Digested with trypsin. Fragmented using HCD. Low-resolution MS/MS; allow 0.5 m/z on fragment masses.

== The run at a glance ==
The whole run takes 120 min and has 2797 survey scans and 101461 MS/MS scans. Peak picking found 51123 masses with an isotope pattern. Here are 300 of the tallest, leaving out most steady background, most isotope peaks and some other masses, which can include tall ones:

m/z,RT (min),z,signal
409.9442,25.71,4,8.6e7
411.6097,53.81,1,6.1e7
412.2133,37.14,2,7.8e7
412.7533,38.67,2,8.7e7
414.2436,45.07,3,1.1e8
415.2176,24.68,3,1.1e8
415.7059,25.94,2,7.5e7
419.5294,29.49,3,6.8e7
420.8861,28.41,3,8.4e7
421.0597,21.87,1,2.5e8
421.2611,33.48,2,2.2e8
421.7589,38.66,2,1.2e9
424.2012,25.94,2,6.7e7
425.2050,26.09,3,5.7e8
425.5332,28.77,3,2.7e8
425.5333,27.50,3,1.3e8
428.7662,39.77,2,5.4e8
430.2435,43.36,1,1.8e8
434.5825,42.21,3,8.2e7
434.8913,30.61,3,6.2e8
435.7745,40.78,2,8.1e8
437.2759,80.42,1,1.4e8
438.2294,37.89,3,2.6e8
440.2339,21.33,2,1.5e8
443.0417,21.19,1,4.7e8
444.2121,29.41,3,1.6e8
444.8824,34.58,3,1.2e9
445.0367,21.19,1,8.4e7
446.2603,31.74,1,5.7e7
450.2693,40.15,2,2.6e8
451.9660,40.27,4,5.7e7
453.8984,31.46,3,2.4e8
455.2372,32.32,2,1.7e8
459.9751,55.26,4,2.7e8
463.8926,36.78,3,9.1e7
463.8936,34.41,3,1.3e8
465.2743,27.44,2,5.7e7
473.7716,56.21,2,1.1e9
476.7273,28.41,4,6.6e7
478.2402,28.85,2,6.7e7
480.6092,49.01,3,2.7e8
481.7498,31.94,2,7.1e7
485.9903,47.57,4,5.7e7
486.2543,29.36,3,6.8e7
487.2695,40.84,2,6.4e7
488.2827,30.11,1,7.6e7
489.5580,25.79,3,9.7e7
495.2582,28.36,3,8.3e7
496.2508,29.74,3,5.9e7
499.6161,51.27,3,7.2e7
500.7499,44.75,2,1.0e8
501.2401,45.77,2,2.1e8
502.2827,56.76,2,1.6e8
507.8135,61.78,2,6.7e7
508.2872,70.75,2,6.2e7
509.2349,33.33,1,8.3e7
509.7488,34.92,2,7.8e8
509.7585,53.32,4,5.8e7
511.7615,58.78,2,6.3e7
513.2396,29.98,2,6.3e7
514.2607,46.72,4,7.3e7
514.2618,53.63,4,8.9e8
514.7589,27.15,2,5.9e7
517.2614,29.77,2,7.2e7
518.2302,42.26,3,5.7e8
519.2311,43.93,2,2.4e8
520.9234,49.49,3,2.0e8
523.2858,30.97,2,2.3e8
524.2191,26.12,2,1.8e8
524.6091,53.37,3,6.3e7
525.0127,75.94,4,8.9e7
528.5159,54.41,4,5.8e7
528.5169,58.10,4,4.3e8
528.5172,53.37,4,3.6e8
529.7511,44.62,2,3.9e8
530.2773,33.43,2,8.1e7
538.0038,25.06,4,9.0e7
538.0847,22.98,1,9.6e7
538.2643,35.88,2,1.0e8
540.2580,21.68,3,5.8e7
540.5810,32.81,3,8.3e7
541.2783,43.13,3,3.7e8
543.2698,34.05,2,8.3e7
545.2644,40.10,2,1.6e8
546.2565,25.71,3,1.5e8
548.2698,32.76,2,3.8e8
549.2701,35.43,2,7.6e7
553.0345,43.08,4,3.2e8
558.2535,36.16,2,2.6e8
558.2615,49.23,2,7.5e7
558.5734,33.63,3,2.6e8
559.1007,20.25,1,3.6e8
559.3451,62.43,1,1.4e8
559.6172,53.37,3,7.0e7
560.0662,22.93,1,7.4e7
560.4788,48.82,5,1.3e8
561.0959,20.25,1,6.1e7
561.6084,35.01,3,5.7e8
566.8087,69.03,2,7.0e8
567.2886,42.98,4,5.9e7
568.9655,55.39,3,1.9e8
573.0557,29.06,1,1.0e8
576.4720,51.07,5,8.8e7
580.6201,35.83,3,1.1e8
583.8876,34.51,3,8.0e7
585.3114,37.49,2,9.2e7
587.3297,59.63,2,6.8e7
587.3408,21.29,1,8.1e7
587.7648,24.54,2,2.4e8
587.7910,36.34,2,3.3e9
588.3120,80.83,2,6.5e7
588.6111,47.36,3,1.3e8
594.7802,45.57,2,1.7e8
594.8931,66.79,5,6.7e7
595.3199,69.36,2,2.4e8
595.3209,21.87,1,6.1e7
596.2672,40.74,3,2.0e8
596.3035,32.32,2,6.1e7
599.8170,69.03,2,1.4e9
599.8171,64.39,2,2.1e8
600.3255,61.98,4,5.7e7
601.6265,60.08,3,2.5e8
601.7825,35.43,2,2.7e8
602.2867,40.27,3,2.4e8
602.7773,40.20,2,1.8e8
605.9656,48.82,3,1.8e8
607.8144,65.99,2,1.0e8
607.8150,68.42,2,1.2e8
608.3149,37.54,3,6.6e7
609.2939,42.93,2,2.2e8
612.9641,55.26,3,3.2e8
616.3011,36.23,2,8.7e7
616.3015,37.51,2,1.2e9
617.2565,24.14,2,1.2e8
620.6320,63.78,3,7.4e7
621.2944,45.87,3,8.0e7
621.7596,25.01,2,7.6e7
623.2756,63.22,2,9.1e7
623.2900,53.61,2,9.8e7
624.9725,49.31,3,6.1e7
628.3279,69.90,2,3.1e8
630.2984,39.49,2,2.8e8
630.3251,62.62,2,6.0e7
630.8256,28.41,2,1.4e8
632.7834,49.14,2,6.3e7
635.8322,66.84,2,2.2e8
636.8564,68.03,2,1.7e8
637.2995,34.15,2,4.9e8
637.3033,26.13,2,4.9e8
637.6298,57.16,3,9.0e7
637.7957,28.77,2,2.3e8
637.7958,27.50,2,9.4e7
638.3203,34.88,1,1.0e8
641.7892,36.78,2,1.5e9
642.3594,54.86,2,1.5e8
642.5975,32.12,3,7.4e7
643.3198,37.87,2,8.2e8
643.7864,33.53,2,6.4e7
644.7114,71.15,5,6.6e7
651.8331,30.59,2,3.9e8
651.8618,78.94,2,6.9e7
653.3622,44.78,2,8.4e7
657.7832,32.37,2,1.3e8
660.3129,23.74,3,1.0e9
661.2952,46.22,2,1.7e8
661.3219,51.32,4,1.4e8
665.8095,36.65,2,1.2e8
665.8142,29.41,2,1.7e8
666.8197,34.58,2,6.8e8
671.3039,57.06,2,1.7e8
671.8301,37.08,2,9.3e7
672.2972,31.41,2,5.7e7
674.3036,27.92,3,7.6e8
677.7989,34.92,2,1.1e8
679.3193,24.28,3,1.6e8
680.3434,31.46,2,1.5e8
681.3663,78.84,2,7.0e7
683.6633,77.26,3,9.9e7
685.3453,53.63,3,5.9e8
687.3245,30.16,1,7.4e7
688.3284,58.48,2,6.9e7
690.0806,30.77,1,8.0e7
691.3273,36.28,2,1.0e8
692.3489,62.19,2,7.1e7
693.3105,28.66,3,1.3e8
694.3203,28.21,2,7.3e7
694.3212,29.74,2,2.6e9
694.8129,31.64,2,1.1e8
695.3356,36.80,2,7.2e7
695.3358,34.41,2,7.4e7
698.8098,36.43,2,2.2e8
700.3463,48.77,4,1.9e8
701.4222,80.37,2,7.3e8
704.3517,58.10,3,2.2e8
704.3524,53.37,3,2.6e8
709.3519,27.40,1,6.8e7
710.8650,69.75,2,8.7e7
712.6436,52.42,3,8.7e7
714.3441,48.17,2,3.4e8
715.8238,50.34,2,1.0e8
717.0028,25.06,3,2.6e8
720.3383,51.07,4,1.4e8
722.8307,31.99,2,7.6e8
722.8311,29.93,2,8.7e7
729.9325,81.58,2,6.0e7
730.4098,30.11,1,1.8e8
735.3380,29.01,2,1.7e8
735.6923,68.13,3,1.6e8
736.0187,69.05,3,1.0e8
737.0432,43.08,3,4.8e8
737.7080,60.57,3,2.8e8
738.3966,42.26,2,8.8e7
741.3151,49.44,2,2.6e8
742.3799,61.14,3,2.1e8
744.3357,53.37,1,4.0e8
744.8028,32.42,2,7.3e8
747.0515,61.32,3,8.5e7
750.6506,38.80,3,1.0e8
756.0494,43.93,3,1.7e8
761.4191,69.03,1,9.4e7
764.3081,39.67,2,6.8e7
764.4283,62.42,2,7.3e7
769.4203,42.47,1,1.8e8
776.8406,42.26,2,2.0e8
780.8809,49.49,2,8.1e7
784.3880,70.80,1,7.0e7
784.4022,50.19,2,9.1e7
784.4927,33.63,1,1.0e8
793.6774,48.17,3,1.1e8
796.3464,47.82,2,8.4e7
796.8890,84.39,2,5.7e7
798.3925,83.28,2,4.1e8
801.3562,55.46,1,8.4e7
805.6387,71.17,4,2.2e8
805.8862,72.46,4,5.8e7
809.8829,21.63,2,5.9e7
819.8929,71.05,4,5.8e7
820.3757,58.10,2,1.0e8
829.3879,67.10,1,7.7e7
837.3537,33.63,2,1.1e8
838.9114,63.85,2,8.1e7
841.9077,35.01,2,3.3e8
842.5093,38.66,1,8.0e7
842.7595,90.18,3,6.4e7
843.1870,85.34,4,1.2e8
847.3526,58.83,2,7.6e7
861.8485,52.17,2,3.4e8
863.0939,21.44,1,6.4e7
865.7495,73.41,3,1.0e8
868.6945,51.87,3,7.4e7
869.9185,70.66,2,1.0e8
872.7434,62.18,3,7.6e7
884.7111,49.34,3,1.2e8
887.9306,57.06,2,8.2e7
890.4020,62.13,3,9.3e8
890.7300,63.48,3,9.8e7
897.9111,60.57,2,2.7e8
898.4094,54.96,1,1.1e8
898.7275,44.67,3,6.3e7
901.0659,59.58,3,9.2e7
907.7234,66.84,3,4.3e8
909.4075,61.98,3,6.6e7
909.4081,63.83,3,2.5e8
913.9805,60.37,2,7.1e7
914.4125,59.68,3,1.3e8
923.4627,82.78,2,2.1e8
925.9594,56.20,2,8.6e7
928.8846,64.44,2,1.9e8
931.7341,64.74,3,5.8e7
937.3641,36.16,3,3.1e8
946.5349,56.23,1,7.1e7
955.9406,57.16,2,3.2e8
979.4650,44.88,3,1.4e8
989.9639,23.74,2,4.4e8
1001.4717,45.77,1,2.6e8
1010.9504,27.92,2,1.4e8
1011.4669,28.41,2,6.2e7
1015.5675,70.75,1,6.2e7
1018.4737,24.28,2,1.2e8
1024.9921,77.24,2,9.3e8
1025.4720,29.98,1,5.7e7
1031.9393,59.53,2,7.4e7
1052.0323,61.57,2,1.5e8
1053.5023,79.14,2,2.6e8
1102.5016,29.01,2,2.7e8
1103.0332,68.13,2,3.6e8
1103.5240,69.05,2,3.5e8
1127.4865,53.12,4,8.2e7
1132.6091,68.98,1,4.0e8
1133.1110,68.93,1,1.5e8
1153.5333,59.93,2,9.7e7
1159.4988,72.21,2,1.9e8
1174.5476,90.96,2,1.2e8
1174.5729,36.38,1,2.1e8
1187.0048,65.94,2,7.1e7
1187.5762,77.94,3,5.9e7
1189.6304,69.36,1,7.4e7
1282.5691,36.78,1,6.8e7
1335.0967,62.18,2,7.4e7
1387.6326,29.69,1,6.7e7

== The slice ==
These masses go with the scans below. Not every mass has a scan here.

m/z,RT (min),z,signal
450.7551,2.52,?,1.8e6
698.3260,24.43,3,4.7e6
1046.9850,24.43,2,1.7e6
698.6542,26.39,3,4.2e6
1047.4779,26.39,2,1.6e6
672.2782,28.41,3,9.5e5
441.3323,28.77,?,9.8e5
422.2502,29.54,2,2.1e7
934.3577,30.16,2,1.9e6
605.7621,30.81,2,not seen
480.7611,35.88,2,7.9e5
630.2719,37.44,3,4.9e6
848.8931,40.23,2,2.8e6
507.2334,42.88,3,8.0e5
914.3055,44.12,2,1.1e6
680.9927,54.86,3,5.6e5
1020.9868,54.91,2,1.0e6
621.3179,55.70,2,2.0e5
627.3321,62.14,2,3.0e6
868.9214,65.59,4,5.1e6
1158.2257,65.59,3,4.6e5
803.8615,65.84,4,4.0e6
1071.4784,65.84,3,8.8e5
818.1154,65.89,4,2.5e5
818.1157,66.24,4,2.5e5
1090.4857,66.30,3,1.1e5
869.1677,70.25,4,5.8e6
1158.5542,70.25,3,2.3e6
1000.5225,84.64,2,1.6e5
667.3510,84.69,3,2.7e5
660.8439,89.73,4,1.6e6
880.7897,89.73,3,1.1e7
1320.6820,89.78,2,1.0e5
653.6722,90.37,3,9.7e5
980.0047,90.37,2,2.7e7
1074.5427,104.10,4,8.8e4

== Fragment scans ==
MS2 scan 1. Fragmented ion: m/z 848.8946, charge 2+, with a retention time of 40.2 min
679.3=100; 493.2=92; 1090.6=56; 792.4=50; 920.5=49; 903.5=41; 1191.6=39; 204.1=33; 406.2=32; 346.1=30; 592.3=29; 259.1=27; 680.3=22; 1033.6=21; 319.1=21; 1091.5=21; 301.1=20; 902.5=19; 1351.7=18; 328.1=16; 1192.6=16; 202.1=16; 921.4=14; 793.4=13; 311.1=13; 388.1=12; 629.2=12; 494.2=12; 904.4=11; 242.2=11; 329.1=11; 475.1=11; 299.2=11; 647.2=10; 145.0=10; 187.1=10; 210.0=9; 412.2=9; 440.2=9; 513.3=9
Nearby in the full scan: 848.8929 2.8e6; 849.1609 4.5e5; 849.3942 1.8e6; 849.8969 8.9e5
Fragment matches: 204.1 [y2], 319.1 [y3], 406.2 [y4], 493.2 [y5], 592.3 [y6], 679.3 [y7], 792.4 [y8], 920.5 [y9], 1033.6 [y10], 1090.6 [y11], 1191.6 [y12], 1351.7 [y13], 145.0 [b2], 259.1 [b3], 346.1 [b4], 187.1 [y2-NH3], 301.1 [y3-H2O], 475.1 [y5-H2O], 902.5 [y9-H2O], 903.5 [y9-NH3], 242.2 [b3-NH3], 328.1 [b4-H2O], 647.2 [b7-NH3], 494.2 [y5 13C], 680.3 [y7 13C], 793.4 [y8 13C], 904.4 [y9-NH3 13C], 921.4 [y9 13C], 1091.5 [y11 13C], 1192.6 [y12 13C]
Proposed peptides:
1. SGNSC[+57.0215]TGIQISVSSDGK	99%

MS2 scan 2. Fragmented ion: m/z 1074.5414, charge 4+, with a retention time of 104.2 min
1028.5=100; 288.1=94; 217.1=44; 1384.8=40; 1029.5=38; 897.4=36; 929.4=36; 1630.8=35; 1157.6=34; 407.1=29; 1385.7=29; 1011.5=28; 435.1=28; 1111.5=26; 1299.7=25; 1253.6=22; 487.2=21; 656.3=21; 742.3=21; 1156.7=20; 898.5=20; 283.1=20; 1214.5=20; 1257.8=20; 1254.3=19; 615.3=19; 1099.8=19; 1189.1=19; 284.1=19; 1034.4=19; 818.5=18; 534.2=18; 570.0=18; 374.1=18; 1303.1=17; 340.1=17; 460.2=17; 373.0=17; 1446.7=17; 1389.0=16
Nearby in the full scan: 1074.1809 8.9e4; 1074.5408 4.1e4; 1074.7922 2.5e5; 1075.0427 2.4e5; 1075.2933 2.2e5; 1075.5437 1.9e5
Fragment matches: 818.5 [y6], 1028.5 [y8], 1156.7 [y9], 1384.8 [y11], 742.3 [y12++], 1630.8 [y13], 929.4 [y15++], 1303.1 [y21++], 217.1 [b2], 288.1 [b3], 435.1 [b4], 534.2 [b5], 407.1 [a4], 1253.6 [y20++ or y10-NH3], 1029.5 [y8 13C], 1385.7 [y11 13C]
Proposed peptides:
1. TDAFVPGQPFELQFLVLENEYQVFVNNKPIC[+57.0215]QFAHR	90%

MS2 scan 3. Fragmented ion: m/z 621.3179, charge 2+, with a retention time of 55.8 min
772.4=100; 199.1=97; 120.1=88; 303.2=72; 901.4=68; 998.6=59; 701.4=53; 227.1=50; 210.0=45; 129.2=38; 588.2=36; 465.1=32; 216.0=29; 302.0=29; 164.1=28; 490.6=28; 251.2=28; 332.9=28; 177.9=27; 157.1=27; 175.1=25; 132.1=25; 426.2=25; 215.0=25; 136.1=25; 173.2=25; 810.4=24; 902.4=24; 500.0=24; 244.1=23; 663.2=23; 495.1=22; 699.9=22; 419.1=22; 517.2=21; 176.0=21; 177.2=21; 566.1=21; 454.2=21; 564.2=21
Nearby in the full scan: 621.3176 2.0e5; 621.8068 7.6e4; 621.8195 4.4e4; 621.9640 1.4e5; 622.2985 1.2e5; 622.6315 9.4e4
Fragment matches: 175.1 [y1], 303.2 [y3], 517.2 [y5], 588.2 [y6], 701.4 [y7], 772.4 [y8], 901.4 [y9], 998.6 [y10], 500.0 [y10++], 244.1 [b2], 157.1 [y1-H2O], 216.0 [a2], 902.4 [y9 13C]
Proposed peptides:
1. GWPEALAVDGAR	99%

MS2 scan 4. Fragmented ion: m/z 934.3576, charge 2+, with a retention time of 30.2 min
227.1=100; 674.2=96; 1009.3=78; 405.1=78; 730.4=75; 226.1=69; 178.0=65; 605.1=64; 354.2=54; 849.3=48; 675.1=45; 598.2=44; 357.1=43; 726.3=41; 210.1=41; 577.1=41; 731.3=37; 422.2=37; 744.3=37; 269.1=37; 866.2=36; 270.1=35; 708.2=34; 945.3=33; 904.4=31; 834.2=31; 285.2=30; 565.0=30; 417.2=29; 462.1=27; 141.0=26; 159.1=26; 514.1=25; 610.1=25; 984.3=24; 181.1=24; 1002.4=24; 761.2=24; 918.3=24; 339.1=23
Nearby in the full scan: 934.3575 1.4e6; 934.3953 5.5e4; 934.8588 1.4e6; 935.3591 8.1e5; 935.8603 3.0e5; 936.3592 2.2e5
Fragment matches: 285.2 [b4], 605.1 [b6], 849.3 [b8], 1009.3 [b9], 226.1 [y2-H2O], 1002.4 [y10-NH3], 417.2 [a5]
Proposed peptides:
1. VGGAC[+57.0215]C[+57.0215]PM[+15.9949]C[+57.0215]PGDSTGTQP	60%
2. none of these	40%

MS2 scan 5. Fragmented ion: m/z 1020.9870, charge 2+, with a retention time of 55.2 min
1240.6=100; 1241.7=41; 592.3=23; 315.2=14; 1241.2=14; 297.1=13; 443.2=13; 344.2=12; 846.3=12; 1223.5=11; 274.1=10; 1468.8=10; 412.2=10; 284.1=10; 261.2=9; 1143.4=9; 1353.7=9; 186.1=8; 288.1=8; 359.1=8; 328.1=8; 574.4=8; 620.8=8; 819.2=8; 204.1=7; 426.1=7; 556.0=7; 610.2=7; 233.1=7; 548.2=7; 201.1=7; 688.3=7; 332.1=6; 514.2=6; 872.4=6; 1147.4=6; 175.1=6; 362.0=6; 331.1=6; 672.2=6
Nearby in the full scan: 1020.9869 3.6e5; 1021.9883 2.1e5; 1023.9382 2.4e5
Fragment matches: 175.1 [y1], 288.1 [y2], 846.3 [y7], 1143.4 [y10], 1240.6 [y11], 620.8 [y11++], 1353.7 [y12], 1468.8 [y13], 315.2 [b3], 688.3 [b6], 328.1 [y3-NH3], 1223.5 [y11-NH3], 297.1 [b3-H2O], 426.1 [b4-H2O], 556.0 [b5-NH3]
Proposed peptides:
1. EGQEEDIPPVTC[+57.0215]VQNGLR	90%

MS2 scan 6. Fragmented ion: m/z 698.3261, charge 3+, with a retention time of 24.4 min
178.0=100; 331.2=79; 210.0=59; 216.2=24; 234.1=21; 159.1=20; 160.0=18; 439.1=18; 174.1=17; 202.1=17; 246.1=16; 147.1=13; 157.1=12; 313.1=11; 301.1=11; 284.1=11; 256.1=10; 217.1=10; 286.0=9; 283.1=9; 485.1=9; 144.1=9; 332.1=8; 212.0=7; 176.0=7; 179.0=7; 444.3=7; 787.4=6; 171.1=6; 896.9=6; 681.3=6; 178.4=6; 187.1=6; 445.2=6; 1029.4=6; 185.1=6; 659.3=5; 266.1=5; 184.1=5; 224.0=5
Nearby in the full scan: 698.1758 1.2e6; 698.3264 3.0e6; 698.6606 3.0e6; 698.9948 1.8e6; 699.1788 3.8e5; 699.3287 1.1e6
Fragment matches: 147.1 [y1], 234.1 [y2], 331.2 [y3], 444.3 [y4], 659.3 [y6], 787.4 [y7], 1029.4 [y9], 896.9 [y16++], 202.1 [b2], 301.1 [b3], 216.2 [y2-H2O], 313.1 [y3-H2O], 184.1 [b2-H2O], 185.1 [b2-NH3], 283.1 [b3-H2O], 284.1 [b3-NH3], 174.1 [a2]
Proposed peptides:
1. NSVSSEETDDNKQNTLPSK	99%

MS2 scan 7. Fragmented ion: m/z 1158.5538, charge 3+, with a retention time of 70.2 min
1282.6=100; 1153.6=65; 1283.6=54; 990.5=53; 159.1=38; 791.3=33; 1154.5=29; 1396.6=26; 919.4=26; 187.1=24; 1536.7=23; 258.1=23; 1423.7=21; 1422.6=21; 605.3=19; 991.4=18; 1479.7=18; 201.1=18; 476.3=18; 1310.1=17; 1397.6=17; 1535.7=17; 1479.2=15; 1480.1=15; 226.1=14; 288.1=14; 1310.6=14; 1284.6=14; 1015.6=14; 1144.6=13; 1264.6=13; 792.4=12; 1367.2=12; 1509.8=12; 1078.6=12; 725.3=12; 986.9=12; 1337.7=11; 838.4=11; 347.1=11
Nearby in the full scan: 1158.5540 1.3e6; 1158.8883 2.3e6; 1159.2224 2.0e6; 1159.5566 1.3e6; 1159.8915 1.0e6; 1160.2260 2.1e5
Fragment matches: 347.1 [y3], 476.3 [y4], 605.3 [y5], 791.3 [y6], 919.4 [y7], 990.5 [y8], 1153.6 [y9], 1282.6 [y10], 187.1 [b2], 258.1 [b3], 1078.6 [b10], 1423.7 [b13], 1536.7 [b14], 1264.6 [y10-H2O], 1422.6 [y11-NH3], 159.1 [immonium W], 792.4 [y6 13C], 991.4 [y8 13C], 1154.5 [y9 13C], 1283.6 [y10 13C]
Proposed peptides:
1. SVAESPQLHEEESLKEQLR[+0.9840]EYAQWEEATR	75%
2. SVAESPQLHEEESLKEQ[+0.9840]LREYAQWEEATR	5%
3. none of these	20%

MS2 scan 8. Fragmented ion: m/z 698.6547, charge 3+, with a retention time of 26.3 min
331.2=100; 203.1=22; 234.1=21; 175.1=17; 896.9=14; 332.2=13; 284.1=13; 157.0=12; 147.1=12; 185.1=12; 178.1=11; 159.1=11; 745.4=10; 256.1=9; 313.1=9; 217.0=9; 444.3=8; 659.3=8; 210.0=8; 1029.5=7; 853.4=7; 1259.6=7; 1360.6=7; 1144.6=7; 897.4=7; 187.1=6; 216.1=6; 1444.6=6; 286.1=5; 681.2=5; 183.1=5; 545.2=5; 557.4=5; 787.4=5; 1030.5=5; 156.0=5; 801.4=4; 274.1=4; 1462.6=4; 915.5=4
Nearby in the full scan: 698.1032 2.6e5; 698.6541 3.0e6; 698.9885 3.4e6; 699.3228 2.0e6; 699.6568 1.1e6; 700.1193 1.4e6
Compared with scan 6, this peptide measures about 0.99 Da heavier. Shared peaks include scan 6's y1, y2, y3, y4, y6, y7, y9 and y16++.
Fragment matches: 147.1 [y1], 234.1 [y2], 331.2 [y3], 444.3 [y4], 545.2 [y5], 659.3 [y6], 787.4 [y7], 915.5 [y8], 1029.5 [y9], 1144.6 [y10], 1259.6 [y11], 1360.6 [y12], 745.4 [y13++], 853.4 [y15++], 896.9 [y16++], 203.1 [b2], 216.1 [y2-H2O], 217.0 [y2-NH3], 313.1 [y3-H2O], 185.1 [b2-H2O], 284.1 [b3-H2O], 175.1 [a2], 274.1 [a3], 1030.5 [y9 13C]
Proposed peptides:
1. N[+0.9840]SVSSEETDDNKQNTLPSK	98%

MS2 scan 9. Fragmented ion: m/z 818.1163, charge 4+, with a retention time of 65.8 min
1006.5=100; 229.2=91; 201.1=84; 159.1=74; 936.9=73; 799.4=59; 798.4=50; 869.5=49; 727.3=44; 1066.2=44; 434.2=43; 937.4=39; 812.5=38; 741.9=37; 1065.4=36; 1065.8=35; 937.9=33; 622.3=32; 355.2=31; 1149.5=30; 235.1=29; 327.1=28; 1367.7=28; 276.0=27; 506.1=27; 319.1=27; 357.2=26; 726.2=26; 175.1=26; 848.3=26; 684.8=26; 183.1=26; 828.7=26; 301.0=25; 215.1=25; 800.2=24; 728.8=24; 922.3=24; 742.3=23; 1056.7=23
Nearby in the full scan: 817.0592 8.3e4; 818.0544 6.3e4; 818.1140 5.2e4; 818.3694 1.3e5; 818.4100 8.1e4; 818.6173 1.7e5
Fragment matches: 175.1 [y1], 434.2 [y3], 727.3 [y5], 798.4 [y6], 869.5 [y7], 1006.5 [y8], 1367.7 [y11], 741.9 [y12++], 799.4 [y13++], 936.9 [y15++], 1065.4 [y18++], 229.2 [b2], 1056.7 [y18-H2O++], 201.1 [a2], 159.1 [immonium W]
Proposed peptides:
1. VEVYYDGQWGTVC[+57.0215]DDDFTIHAAH[+57.0215]VVC[+57.0215]R	40%
2. none of these	60%

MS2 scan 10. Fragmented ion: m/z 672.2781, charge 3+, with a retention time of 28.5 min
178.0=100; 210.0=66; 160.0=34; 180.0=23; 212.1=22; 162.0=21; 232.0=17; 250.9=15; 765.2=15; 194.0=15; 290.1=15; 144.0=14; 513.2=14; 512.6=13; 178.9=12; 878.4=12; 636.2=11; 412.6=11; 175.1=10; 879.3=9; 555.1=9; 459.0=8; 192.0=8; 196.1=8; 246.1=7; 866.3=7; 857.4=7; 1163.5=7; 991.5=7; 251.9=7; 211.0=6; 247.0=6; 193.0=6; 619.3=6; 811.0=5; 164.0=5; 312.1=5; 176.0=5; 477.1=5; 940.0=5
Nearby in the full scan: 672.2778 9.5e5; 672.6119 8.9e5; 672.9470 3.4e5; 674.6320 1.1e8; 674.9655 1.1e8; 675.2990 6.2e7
Fragment matches: 175.1 [y1], 290.1 [y2], 636.2 [y5], 765.2 [y6], 878.4 [y7], 991.5 [y8], 1163.5 [y10], 811.0 [y13++], 555.1 [b4], 513.2 [b8++], 619.3 [y5-NH3], 866.3 [y14-H2O++]
Proposed peptides:
1. HKEC[+57.0215]C[+57.0215]HGDLLEC[+57.0215]ADDR	99%

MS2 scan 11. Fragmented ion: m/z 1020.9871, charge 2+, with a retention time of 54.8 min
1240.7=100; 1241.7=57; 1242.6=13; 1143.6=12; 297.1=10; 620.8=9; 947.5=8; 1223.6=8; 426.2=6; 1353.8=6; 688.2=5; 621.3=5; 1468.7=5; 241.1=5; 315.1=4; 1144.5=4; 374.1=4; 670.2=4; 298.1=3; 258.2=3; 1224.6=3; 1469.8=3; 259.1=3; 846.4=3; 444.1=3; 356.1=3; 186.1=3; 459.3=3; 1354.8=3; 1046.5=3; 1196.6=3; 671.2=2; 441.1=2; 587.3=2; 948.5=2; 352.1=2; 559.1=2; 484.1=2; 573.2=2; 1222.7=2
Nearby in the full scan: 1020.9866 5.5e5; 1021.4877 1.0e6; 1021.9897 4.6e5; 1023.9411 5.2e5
Same precursor as scan 5 and at about the same time. Shared peaks include scan 5's b3, b6, y7, y10, y11, y11++, y12 and y13.
Fragment matches: 459.3 [y4], 587.3 [y5], 846.4 [y7], 947.5 [y8], 1046.5 [y9], 1143.6 [y10], 1240.7 [y11], 620.8 [y11++], 1353.8 [y12], 1468.7 [y13], 315.1 [b3], 444.1 [b4], 573.2 [b5], 688.2 [b6], 1222.7 [y11-H2O], 1223.6 [y11-NH3], 297.1 [b3-H2O], 426.2 [b4-H2O], 670.2 [b6-H2O], 948.5 [y8 13C], 1144.5 [y10 13C], 1224.6 [y11-NH3 13C], 1241.7 [y11 13C], 1354.8 [y12 13C], 1469.8 [y13 13C]
Proposed peptides:
1. EGQEEDIPPVTC[+57.0215]VQNGLR	99%

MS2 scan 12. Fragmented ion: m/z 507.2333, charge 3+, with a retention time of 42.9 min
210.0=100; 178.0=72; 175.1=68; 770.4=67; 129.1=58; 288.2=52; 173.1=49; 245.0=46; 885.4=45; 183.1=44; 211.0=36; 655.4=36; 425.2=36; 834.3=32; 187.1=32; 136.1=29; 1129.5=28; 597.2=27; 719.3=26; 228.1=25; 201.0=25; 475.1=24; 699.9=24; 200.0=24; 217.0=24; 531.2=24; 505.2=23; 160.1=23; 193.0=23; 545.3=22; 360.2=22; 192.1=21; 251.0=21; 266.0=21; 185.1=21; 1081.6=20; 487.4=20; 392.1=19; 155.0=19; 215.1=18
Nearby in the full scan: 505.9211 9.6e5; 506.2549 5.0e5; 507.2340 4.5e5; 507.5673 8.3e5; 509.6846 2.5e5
Fragment matches: 175.1 [y1], 288.2 [y2], 425.2 [y3], 719.3 [y5], 834.3 [y6], 597.2 [y9++], 228.1 [b2], 392.1 [b7-H2O++], 200.0 [a2], 360.2 [y5++ or y8+++], 475.1 [y7++ or b8++], 531.2 [y8-NH3++ or y8-H2O++]
Proposed peptides:
1. VQVDEDDFM[+15.9949]HIR	99%

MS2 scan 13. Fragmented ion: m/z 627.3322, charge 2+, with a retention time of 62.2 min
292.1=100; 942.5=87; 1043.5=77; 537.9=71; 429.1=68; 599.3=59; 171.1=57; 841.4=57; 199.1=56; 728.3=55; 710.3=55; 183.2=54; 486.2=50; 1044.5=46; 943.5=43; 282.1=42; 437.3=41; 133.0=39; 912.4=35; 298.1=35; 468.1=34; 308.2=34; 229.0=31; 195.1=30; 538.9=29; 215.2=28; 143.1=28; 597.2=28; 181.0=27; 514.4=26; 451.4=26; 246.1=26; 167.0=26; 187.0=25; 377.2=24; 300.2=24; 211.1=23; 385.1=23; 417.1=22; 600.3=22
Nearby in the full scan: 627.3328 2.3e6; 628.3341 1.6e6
Fragment matches: 292.1 [y2], 429.1 [y3], 486.2 [y4], 599.3 [y5], 300.2 [y5++], 728.3 [y6], 841.4 [y7], 942.5 [y8], 1043.5 [y9], 211.1 [b2], 468.1 [y4-H2O], 183.2 [a2], 600.3 [y5 13C], 943.5 [y8 13C], 1044.5 [y9 13C]
Proposed peptides:
1. LPTTLELGHC[+57.0215]I	99%

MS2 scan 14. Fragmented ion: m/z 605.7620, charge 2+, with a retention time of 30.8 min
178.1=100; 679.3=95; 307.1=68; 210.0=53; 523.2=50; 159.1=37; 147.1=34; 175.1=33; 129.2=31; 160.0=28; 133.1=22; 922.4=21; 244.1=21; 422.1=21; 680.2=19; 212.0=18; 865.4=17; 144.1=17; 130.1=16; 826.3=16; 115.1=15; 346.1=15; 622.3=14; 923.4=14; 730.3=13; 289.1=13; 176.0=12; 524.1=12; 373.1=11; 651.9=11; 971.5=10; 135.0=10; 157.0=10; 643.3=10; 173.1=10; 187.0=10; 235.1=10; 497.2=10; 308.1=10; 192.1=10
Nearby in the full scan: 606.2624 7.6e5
Fragment matches: 307.1 [y2], 422.1 [y3], 523.2 [y4], 622.3 [y5], 679.3 [y6], 865.4 [y7], 922.4 [y8], 175.1 [b2], 289.1 [b3], 346.1 [b4], 129.2 [y1-H2O], 157.0 [b2-H2O], 147.1 [y1 or a2], 159.1 [immonium W], 524.1 [y4 13C], 680.2 [y6 13C], 923.4 [y8 13C]
Proposed peptides:
1. SSNGWGVTDC[+57.0215]K	99%

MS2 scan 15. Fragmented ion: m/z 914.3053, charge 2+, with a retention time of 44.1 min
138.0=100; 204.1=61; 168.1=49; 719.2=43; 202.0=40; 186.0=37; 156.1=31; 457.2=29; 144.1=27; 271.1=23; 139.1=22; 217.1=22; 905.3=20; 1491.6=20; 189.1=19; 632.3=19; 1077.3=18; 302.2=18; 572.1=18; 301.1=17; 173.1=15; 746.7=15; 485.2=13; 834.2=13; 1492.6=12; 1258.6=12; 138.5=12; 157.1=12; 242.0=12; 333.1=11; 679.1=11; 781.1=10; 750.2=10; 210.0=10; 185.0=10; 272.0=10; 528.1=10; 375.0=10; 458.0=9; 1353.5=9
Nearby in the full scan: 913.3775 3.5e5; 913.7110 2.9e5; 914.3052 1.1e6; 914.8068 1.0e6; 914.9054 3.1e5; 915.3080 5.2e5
Fragment matches: 156.1 [y1], 271.1 [y2], 457.2 [y3], 572.1 [y4], 719.2 [y5], 834.2 [y6], 1077.3 [y9], 217.1 [b2], 138.0 [y1-H2O], 1353.5 [b13-H2O], 189.1 [a2], 458.0 [y3 13C]
Proposed peptides:
1. SEDGSDC[+57.0215]GDADFDWDH	99%

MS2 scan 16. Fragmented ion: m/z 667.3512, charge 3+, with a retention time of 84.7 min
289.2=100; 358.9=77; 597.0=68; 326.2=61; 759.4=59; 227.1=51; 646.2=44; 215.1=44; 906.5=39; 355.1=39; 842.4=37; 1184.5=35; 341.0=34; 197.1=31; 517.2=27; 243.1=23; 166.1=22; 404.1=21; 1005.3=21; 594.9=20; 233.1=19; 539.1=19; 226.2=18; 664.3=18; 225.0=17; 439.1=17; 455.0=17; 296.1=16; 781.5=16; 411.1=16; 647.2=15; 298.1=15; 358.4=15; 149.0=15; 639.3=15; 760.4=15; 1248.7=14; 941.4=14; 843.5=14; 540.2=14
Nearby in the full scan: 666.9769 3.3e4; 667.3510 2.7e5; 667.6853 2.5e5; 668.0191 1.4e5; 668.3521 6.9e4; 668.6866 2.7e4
Fragment matches: 289.2 [y2], 404.1 [y3], 517.2 [y4], 646.2 [y5], 759.4 [y6], 906.5 [y7], 1005.3 [y8], 243.1 [b2], 411.1 [b4], 639.3 [b6], 296.1 [b3-H2O], 215.1 [a2], 781.5 [a8], 647.2 [y5 13C], 760.4 [y6 13C]
Proposed peptides:
1. ELAPEVIGSVVM[+15.9949]LEIDNR	99%

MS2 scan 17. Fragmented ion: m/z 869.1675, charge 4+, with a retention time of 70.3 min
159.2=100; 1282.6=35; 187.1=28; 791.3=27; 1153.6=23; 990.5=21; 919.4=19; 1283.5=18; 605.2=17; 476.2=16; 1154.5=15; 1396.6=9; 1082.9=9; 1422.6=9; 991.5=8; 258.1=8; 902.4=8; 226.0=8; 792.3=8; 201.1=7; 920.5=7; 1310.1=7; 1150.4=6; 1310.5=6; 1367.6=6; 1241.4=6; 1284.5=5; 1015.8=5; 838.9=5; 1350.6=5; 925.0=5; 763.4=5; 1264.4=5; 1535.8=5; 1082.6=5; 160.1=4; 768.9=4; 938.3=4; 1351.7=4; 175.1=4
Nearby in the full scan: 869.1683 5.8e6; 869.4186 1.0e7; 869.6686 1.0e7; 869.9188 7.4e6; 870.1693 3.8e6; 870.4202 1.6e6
Fragment matches: 175.1 [y1], 476.2 [y4], 605.2 [y5], 791.3 [y6], 919.4 [y7], 990.5 [y8], 1153.6 [y9], 1282.6 [y10], 187.1 [b2], 258.1 [b3], 768.9 [b14++], 902.4 [y7-NH3], 1422.6 [y11-NH3], 159.2 [immonium W], 792.3 [y6 13C], 920.5 [y7 13C], 991.5 [y8 13C], 1154.5 [y9 13C], 1283.5 [y10 13C]
Proposed peptides:
1. SVAESPQLHEEESLKEQLR[+0.9840]EYAQWEEATR	25%
2. SVAESPQLHEEESLKEQ[+0.9840]LREYAQWEEATR	25%
3. SVAESPQ[+0.9840]LHEEESLKEQLREYAQWEEATR	20%
4. SVAESPQLHEEESLKEQLREYAQ[+0.9840]WEEATR	5%
5. none of these	25%

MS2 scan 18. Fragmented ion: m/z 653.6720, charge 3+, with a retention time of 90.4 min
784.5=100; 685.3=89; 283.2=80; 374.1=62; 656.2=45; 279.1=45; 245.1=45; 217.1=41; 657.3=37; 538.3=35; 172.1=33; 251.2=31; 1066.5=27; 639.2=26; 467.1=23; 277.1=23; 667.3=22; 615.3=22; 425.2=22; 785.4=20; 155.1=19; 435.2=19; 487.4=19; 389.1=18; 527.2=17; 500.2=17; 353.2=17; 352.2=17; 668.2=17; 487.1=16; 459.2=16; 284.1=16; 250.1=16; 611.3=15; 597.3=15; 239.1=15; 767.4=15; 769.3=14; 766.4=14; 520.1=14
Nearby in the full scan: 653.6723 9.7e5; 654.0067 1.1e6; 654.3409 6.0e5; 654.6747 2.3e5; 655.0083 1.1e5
Fragment matches: 279.1 [y2], 251.2 [b2], 352.2 [b3], 467.1 [b4], 538.3 [b5], 685.3 [b6], 784.5 [b7], 1066.5 [b10], 656.2 [b12++], 389.1 [y3-H2O], 667.3 [b6-H2O], 766.4 [b7-H2O], 520.1 [y4 or b5-H2O], 785.4 [b7 13C]
Proposed peptides:
1. LHTDAFVPGQPFELQFL	99%

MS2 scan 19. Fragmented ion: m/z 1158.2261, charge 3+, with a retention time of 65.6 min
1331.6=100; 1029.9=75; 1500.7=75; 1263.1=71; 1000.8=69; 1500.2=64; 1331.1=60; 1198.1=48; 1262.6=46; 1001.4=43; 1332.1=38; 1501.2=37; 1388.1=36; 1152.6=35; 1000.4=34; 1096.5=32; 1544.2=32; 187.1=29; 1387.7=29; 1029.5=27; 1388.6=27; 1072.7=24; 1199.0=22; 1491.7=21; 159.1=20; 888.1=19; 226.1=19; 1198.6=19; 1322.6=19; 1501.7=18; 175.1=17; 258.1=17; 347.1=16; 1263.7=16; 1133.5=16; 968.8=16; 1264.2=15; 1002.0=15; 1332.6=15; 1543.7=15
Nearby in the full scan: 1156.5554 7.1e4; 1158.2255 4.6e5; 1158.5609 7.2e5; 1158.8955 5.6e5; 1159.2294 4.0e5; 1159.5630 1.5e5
Fragment matches: 175.1 [y1], 347.1 [y3], 1133.5 [y18++], 1198.1 [y19++], 1262.6 [y20++], 1331.6 [y21++], 888.1 [y21+++], 1388.1 [y22++], 1500.7 [y24++], 1000.8 [y24+++], 1544.2 [y25++], 1029.9 [y25+++], 1072.7 [y26+++], 187.1 [b2], 258.1 [b3], 1096.5 [b19++ or y27+++], 1322.6 [y21-NH3++ or y21-H2O++], 1491.7 [y24-NH3++ or y24-H2O++], 1152.6 [precursor-H2O+++], 159.1 [immonium W]
Proposed peptides:
1. SVAESPQLHEEESLKEQLREYAQWEEATR	90%

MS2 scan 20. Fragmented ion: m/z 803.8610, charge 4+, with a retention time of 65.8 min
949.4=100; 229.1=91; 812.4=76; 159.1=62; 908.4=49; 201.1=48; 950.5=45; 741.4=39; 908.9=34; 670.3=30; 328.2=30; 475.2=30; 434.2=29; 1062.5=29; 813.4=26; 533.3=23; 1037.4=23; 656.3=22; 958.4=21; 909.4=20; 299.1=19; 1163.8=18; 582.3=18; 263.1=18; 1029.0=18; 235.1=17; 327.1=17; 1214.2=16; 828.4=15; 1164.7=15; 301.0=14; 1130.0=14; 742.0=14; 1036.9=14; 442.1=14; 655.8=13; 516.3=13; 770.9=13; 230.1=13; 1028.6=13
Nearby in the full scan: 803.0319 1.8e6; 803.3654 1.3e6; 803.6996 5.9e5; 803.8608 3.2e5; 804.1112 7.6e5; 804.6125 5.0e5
Fragment matches: 434.2 [y3], 533.3 [y4], 670.3 [y5], 741.4 [y6], 812.4 [y7], 949.4 [y8], 475.2 [y8++], 1062.5 [y9], 582.3 [y10++], 655.8 [y11++], 770.9 [y13++], 828.4 [y14++], 908.4 [y15++], 958.4 [y16++], 1037.4 [y18++], 1130.0 [y19++], 229.1 [b2], 328.2 [b3], 516.3 [y4-NH3], 201.1 [a2], 159.1 [immonium W], 813.4 [y7 13C], 950.5 [y8 13C]
Proposed peptides:
1. VEVYYDGQWGTVC[+57.0215]DDDFTIHAAHVVC[+57.0215]R	99%

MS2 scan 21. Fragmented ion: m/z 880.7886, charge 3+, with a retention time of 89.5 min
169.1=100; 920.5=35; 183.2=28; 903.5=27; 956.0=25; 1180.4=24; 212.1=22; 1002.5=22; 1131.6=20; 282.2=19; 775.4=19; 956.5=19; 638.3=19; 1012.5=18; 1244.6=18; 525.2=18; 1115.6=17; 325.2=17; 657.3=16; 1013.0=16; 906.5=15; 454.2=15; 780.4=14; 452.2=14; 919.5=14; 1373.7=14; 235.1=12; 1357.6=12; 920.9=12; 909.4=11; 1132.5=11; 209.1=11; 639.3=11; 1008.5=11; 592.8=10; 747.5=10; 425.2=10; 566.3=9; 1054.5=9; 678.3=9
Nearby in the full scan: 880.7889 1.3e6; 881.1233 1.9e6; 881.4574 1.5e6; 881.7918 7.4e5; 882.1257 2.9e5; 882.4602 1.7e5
Fragment matches: 235.1 [y2], 657.3 [y6], 1115.6 [y10], 1357.6 [y12], 1131.6 [y20++], 1180.4 [y21++], 169.1 [b2], 282.2 [b3], 919.5 [b9], 592.8 [b11++], 909.4 [y16-NH3++ or y16-H2O++]
Proposed peptides:
1. APLPNLEALHQVEIELSEHALTTD	90%

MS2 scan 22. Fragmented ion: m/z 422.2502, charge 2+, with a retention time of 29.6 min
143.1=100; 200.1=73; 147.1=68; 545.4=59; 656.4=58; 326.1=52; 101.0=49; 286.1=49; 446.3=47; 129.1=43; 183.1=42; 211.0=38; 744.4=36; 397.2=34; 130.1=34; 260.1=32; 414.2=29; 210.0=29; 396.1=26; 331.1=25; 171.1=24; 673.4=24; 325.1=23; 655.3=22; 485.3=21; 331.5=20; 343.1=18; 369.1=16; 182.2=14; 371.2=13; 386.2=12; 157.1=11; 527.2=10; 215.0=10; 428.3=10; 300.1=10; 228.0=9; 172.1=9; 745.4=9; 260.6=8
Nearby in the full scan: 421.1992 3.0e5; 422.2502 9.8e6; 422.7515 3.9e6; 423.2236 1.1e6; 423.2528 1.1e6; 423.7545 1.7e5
Fragment matches: 147.1 [y1], 260.1 [y2], 331.1 [y3], 446.3 [y4], 545.4 [y5], 673.4 [y6], 744.4 [y7], 171.1 [b2], 129.1 [y1-H2O], 428.3 [y4-H2O], 655.3 [y6-H2O], 143.1 [a2], 485.3 [a5], 745.4 [y7 13C]
Proposed peptides:
1. VAQVDALK	99%

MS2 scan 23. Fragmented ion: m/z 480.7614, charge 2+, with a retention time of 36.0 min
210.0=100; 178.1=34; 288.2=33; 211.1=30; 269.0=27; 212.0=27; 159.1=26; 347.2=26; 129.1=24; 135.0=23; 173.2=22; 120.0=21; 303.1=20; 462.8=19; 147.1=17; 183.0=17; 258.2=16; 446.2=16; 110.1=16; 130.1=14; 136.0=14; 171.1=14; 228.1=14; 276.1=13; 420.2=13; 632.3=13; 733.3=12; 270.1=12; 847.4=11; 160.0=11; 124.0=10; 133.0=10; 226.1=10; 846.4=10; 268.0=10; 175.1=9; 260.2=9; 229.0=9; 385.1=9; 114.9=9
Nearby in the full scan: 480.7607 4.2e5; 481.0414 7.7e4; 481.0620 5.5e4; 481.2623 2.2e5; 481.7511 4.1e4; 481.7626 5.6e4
Fragment matches: 147.1 [y1], 276.1 [y2], 347.2 [y3], 446.2 [y4], 632.3 [y5], 733.3 [y6], 847.4 [y7], 228.1 [b2], 129.1 [y1-H2O], 258.2 [y2-H2O], 210.0 [b2-H2O], 159.1 [immonium W]
Proposed peptides:
1. INTWVAEK	99%

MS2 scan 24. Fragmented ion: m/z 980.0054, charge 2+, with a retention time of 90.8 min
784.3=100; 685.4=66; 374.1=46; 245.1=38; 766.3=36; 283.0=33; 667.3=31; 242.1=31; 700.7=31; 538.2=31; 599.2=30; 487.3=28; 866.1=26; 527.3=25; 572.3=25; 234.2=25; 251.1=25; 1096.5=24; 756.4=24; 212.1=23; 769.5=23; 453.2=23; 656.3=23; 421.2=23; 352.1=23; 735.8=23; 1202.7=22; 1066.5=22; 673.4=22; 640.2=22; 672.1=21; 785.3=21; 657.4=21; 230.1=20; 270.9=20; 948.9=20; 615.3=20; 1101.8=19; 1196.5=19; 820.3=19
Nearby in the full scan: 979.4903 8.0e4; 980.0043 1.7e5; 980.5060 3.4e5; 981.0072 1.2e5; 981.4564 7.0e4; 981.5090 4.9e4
The same neutral mass as scan 18, in a different charge state and at about the same time. Shared peaks include scan 18's b2, b3, b5, b6, b7 and b10.
Fragment matches: 251.1 [b2], 352.1 [b3], 538.2 [b5], 685.4 [b6], 784.3 [b7], 1066.5 [b10], 667.3 [b6-H2O], 766.3 [b7-H2O], 756.4 [a7], 785.3 [b7 13C]
Proposed peptides:
1. LHTDAFVPGQPFELQFL	75%
2. none of these	25%

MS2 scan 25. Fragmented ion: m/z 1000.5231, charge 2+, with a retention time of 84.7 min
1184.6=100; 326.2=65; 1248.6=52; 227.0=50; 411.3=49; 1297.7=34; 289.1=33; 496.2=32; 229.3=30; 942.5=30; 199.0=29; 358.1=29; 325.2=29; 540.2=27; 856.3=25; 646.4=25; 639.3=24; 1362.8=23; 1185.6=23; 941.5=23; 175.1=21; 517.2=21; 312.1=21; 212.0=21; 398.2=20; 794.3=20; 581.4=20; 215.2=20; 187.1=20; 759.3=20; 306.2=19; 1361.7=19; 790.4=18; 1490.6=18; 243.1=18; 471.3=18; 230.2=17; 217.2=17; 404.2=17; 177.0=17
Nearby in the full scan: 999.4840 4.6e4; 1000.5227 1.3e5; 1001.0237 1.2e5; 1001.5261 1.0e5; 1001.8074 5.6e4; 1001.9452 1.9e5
The same neutral mass as scan 16, at another charge and at about the same time. The peaks in common include scan 16's b2, b4, b6, y2, y3, y4, y5 and y6.
Fragment matches: 175.1 [y1], 289.1 [y2], 404.2 [y3], 517.2 [y4], 646.4 [y5], 759.3 [y6], 1248.6 [y11], 1361.7 [y12], 243.1 [b2], 411.3 [b4], 540.2 [b5], 639.3 [b6], 215.2 [a2]
Proposed peptides:
1. ELAPEVIGSVVM[+15.9949]LEIDNR	99%

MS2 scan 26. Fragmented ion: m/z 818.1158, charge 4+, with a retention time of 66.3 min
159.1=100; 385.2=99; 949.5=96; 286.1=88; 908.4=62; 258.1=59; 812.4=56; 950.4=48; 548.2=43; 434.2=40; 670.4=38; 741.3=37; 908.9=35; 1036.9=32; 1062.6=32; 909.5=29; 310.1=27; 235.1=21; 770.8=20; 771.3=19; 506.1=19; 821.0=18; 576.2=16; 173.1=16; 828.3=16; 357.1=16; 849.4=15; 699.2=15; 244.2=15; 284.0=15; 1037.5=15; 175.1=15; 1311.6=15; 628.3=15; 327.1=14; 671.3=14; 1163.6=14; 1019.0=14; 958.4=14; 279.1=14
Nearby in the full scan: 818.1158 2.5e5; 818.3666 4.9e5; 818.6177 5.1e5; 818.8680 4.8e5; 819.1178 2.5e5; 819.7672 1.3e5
Compared with scan 20, the neutral mass is about 57.02 Da heavier. Shared peaks include scan 20's y7, y8, y9, y13++, y14++, y15++, y16++ and y18++. Shifted by that mass: that scan's b2 to 286.1, b3 to 385.2.
Fragment matches: 175.1 [y1], 434.2 [y3], 670.4 [y5], 741.3 [y6], 812.4 [y7], 949.5 [y8], 1062.6 [y9], 1163.6 [y10], 770.8 [y13++], 828.3 [y14++], 908.4 [y15++], 958.4 [y16++], 1036.9 [y18++], 286.1 [b2], 385.2 [b3], 548.2 [b4], 258.1 [a2], 159.1 [immonium W], 671.3 [y5 13C], 950.4 [y8 13C]
Proposed peptides:
1. [+57.0215]-VEVYYDGQWGTVC[+57.0215]DDDFTIHAAHVVC[+57.0215]R	70%
2. VE[+57.0215]VYYDGQWGTVC[+57.0215]DDDFTIHAAHVVC[+57.0215]R	5%
3. none of these	25%

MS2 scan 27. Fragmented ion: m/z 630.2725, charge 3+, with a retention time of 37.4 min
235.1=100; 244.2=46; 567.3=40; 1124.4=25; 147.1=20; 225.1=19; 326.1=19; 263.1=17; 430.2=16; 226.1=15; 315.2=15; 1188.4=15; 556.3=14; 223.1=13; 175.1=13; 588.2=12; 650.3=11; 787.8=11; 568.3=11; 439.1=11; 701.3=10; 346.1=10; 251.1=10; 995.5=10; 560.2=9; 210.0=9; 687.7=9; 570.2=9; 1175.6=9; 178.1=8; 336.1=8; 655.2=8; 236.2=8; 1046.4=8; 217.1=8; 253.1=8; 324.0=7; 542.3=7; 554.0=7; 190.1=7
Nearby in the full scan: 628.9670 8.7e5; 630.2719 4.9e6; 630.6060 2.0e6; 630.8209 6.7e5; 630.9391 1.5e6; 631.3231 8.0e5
Fragment matches: 147.1 [y1], 244.2 [y2], 315.2 [y3], 430.2 [y4], 567.3 [y5], 1188.4 [y10], 263.1 [b2], 701.3 [b6], 1046.4 [b9], 1175.6 [b10], 787.8 [b13++], 346.1 [b3-H2O], 570.2 [b5-H2O], 235.1 [a2], 336.1 [a3], 560.2 [a5], 588.2 [b5 or b10++], 568.3 [y5 13C]
Proposed peptides:
1. DFTSHIESEEM[+15.9949]HDAPK	99%

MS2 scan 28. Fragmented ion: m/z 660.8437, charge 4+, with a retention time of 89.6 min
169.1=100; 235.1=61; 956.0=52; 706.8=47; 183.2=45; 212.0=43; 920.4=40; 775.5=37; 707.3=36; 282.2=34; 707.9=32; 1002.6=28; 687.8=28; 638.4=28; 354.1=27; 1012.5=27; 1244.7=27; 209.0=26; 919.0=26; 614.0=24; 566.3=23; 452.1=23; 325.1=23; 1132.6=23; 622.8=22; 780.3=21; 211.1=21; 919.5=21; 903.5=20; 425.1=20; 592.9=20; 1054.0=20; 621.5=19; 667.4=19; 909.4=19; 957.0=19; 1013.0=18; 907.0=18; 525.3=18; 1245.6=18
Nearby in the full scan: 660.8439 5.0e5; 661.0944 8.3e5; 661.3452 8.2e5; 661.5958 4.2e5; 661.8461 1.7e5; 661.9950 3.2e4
Same neutral mass as scan 21, in a different charge state and at about the same time. The peaks in common include scan 21's b2, b3, b9, b11++ and y2.
Fragment matches: 235.1 [y2], 169.1 [b2], 282.2 [b3], 919.5 [b9], 592.9 [b11++], 706.8 [b13++], 919.0 [b17-H2O++]
Proposed peptides:
1. APLPNLEALHQVEIELSEHALTTD	90%

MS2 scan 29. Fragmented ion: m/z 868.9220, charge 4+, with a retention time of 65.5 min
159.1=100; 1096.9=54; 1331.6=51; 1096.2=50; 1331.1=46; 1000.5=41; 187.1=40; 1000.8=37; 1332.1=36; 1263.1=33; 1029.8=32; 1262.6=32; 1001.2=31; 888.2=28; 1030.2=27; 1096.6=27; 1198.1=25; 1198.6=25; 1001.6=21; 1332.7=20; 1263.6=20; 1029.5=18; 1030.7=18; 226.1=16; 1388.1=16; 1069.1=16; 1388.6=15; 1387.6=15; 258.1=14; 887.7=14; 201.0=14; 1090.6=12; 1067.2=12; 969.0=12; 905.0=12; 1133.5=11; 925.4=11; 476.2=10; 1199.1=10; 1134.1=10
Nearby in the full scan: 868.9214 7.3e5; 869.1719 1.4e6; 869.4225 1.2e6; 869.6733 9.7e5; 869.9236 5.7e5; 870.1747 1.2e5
Same neutral mass as scan 19, at another charge and at about the same time. Shared peaks include scan 19's b3, y18++, y19++, y20++, y21++, y22++, y24+++ and y25+++.
Fragment matches: 476.2 [y4], 905.0 [y14++], 969.0 [y15++], 1069.1 [y17++], 1133.5 [y18++], 1198.1 [y19++], 1263.1 [y20++], 1331.6 [y21++], 1388.1 [y22++], 925.4 [y22+++], 1000.8 [y24+++], 1029.8 [y25+++], 187.1 [b2], 258.1 [b3], 1096.2 [b19++], 888.2 [y21+++ or b16-H2O++], 159.1 [immonium W]
Proposed peptides:
1. SVAESPQLHEEESLKEQLREYAQWEEATR	99%

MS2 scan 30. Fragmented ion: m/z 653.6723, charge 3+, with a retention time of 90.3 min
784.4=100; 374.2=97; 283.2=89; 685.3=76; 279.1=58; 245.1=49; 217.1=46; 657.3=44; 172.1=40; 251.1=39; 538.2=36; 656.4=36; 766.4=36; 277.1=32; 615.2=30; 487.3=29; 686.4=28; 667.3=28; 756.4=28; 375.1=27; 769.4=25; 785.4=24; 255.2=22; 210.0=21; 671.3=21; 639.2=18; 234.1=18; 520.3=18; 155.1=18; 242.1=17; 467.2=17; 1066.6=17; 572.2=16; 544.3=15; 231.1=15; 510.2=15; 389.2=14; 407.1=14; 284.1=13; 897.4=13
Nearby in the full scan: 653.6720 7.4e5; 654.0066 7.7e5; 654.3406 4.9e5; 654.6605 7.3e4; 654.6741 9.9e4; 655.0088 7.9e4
The same precursor as scan 18 and at about the same time. The peaks in common include scan 18's b2, b4, b5, b6, b7, b10 and y2.
Fragment matches: 279.1 [y2], 407.1 [y3], 520.3 [y4], 251.1 [b2], 467.2 [b4], 538.2 [b5], 685.3 [b6], 784.4 [b7], 1066.6 [b10], 389.2 [y3-H2O], 667.3 [b6-H2O], 766.4 [b7-H2O], 510.2 [a5], 657.3 [a6], 756.4 [a7], 234.1 [b4++ or b2-NH3], 686.4 [b6 13C], 785.4 [b7 13C]
Proposed peptides:
1. LHTDAFVPGQPFELQFL	99%

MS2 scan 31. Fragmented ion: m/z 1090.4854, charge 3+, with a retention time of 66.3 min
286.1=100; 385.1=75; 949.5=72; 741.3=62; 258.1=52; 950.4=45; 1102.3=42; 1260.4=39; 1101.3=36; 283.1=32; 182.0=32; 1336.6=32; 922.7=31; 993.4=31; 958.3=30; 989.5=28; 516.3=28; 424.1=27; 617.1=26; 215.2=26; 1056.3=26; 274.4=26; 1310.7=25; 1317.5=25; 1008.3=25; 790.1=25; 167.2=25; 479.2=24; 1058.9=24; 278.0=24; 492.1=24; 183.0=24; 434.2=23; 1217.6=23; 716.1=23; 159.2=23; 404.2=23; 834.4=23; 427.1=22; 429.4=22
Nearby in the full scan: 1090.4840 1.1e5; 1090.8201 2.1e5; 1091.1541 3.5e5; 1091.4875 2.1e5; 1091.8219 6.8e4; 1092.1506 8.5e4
Fragment matches: 434.2 [y3], 741.3 [y6], 949.5 [y8], 1310.7 [y11], 958.3 [y16++], 1008.3 [y17++], 286.1 [b2], 385.1 [b3], 922.7 [b15++], 516.3 [y4-NH3], 993.4 [b8-H2O], 258.1 [a2], 159.2 [immonium W], 950.4 [y8 13C]
Proposed peptides:
1. [+57.0215]-VEVYYDGQWGTVC[+57.0215]DDDFTIHAAHVVC[+57.0215]R	30%
2. VE[+57.0215]VYYDGQWGTVC[+57.0215]DDDFTIHAAHVVC[+57.0215]R	5%
3. none of these	65%

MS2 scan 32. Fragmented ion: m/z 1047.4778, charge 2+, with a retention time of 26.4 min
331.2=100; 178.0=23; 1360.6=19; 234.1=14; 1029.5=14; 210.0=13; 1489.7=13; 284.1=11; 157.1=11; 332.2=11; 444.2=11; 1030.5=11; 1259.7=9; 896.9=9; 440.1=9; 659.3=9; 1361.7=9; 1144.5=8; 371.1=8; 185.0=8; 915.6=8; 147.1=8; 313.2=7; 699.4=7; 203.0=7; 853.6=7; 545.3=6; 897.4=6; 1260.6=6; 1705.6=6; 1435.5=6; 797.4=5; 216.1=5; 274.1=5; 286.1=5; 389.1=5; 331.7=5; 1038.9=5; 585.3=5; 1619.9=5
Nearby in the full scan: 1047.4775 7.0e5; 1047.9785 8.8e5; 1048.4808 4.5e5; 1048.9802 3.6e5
Same neutral mass as scan 8, in a different charge state and at about the same time. Recurring here: scan 8's y6, y8, y9, y10, y11, y12, y15++ and y16++.
Fragment matches: 147.1 [y1], 234.1 [y2], 331.2 [y3], 444.2 [y4], 545.3 [y5], 659.3 [y6], 915.6 [y8], 1029.5 [y9], 1144.5 [y10], 1259.7 [y11], 1360.6 [y12], 1489.7 [y13], 1705.6 [y15], 853.6 [y15++], 896.9 [y16++], 203.0 [b2], 389.1 [b4], 1435.5 [b13], 216.1 [y2-H2O], 313.2 [y3-H2O], 185.0 [b2-H2O], 284.1 [b3-H2O], 371.1 [b4-H2O], 274.1 [a3], 1030.5 [y9 13C], 1260.6 [y11 13C], 1361.7 [y12 13C]
Proposed peptides:
1. N[+0.9840]SVSSEETDDNKQNTLPSK	98%

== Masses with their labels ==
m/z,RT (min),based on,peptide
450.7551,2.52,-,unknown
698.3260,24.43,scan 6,NSVSSEETDDNKQNTLPSK
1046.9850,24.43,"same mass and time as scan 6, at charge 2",NSVSSEETDDNKQNTLPSK
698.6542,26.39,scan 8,N[+0.9840]SVSSEETDDNKQNTLPSK
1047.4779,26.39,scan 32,N[+0.9840]SVSSEETDDNKQNTLPSK
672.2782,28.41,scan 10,HKEC[+57.0215]C[+57.0215]HGDLLEC[+57.0215]ADDR
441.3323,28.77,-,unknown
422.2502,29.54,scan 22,VAQVDALK
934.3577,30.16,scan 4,VGGAC[+57.0215]C[+57.0215]PM[+15.9949]C[+57.0215]PGDSTGTQP (uncertain)
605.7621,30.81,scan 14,SSNGWGVTDC[+57.0215]K
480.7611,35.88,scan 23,INTWVAEK
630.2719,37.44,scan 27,DFTSHIESEEM[+15.9949]HDAPK
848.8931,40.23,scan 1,SGNSC[+57.0215]TGIQISVSSDGK
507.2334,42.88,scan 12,VQVDEDDFM[+15.9949]HIR
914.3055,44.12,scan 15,SEDGSDC[+57.0215]GDADFDWDH
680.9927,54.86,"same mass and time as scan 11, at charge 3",EGQEEDIPPVTC[+57.0215]VQNGLR
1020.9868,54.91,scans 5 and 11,EGQEEDIPPVTC[+57.0215]VQNGLR
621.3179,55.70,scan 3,GWPEALAVDGAR
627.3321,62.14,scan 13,LPTTLELGHC[+57.0215]I
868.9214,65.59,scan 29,SVAESPQLHEEESLKEQLREYAQWEEATR
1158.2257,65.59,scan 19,SVAESPQLHEEESLKEQLREYAQWEEATR
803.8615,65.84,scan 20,VEVYYDGQWGTVC[+57.0215]DDDFTIHAAHVVC[+57.0215]R
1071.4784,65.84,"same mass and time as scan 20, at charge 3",VEVYYDGQWGTVC[+57.0215]DDDFTIHAAHVVC[+57.0215]R
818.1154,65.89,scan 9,VEVYYDGQWGTVC[+57.0215]DDDFTIHAAH[+57.0215]VVC[+57.0215]R (only a guess)
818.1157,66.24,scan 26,[+57.0215]-VEVYYDGQWGTVC[+57.0215]DDDFTIHAAHVVC[+57.0215]R (uncertain)
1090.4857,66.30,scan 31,[+57.0215]-VEVYYDGQWGTVC[+57.0215]DDDFTIHAAHVVC[+57.0215]R (only a guess)
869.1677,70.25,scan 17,SVAESPQLHEEESLKEQLR[+0.9840]EYAQWEEATR (only a guess)
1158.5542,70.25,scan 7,SVAESPQLHEEESLKEQLR[+0.9840]EYAQWEEATR (uncertain)
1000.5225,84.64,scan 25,ELAPEVIGSVVM[+15.9949]LEIDNR
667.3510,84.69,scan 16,ELAPEVIGSVVM[+15.9949]LEIDNR
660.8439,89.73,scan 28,APLPNLEALHQVEIELSEHALTTD
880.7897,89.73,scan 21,APLPNLEALHQVEIELSEHALTTD
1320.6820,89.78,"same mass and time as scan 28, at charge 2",APLPNLEALHQVEIELSEHALTTD
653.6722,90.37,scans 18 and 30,LHTDAFVPGQPFELQFL
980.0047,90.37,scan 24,LHTDAFVPGQPFELQFL (uncertain)
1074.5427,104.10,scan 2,TDAFVPGQPFELQFLVLENEYQVFVNNKPIC[+57.0215]QFAHR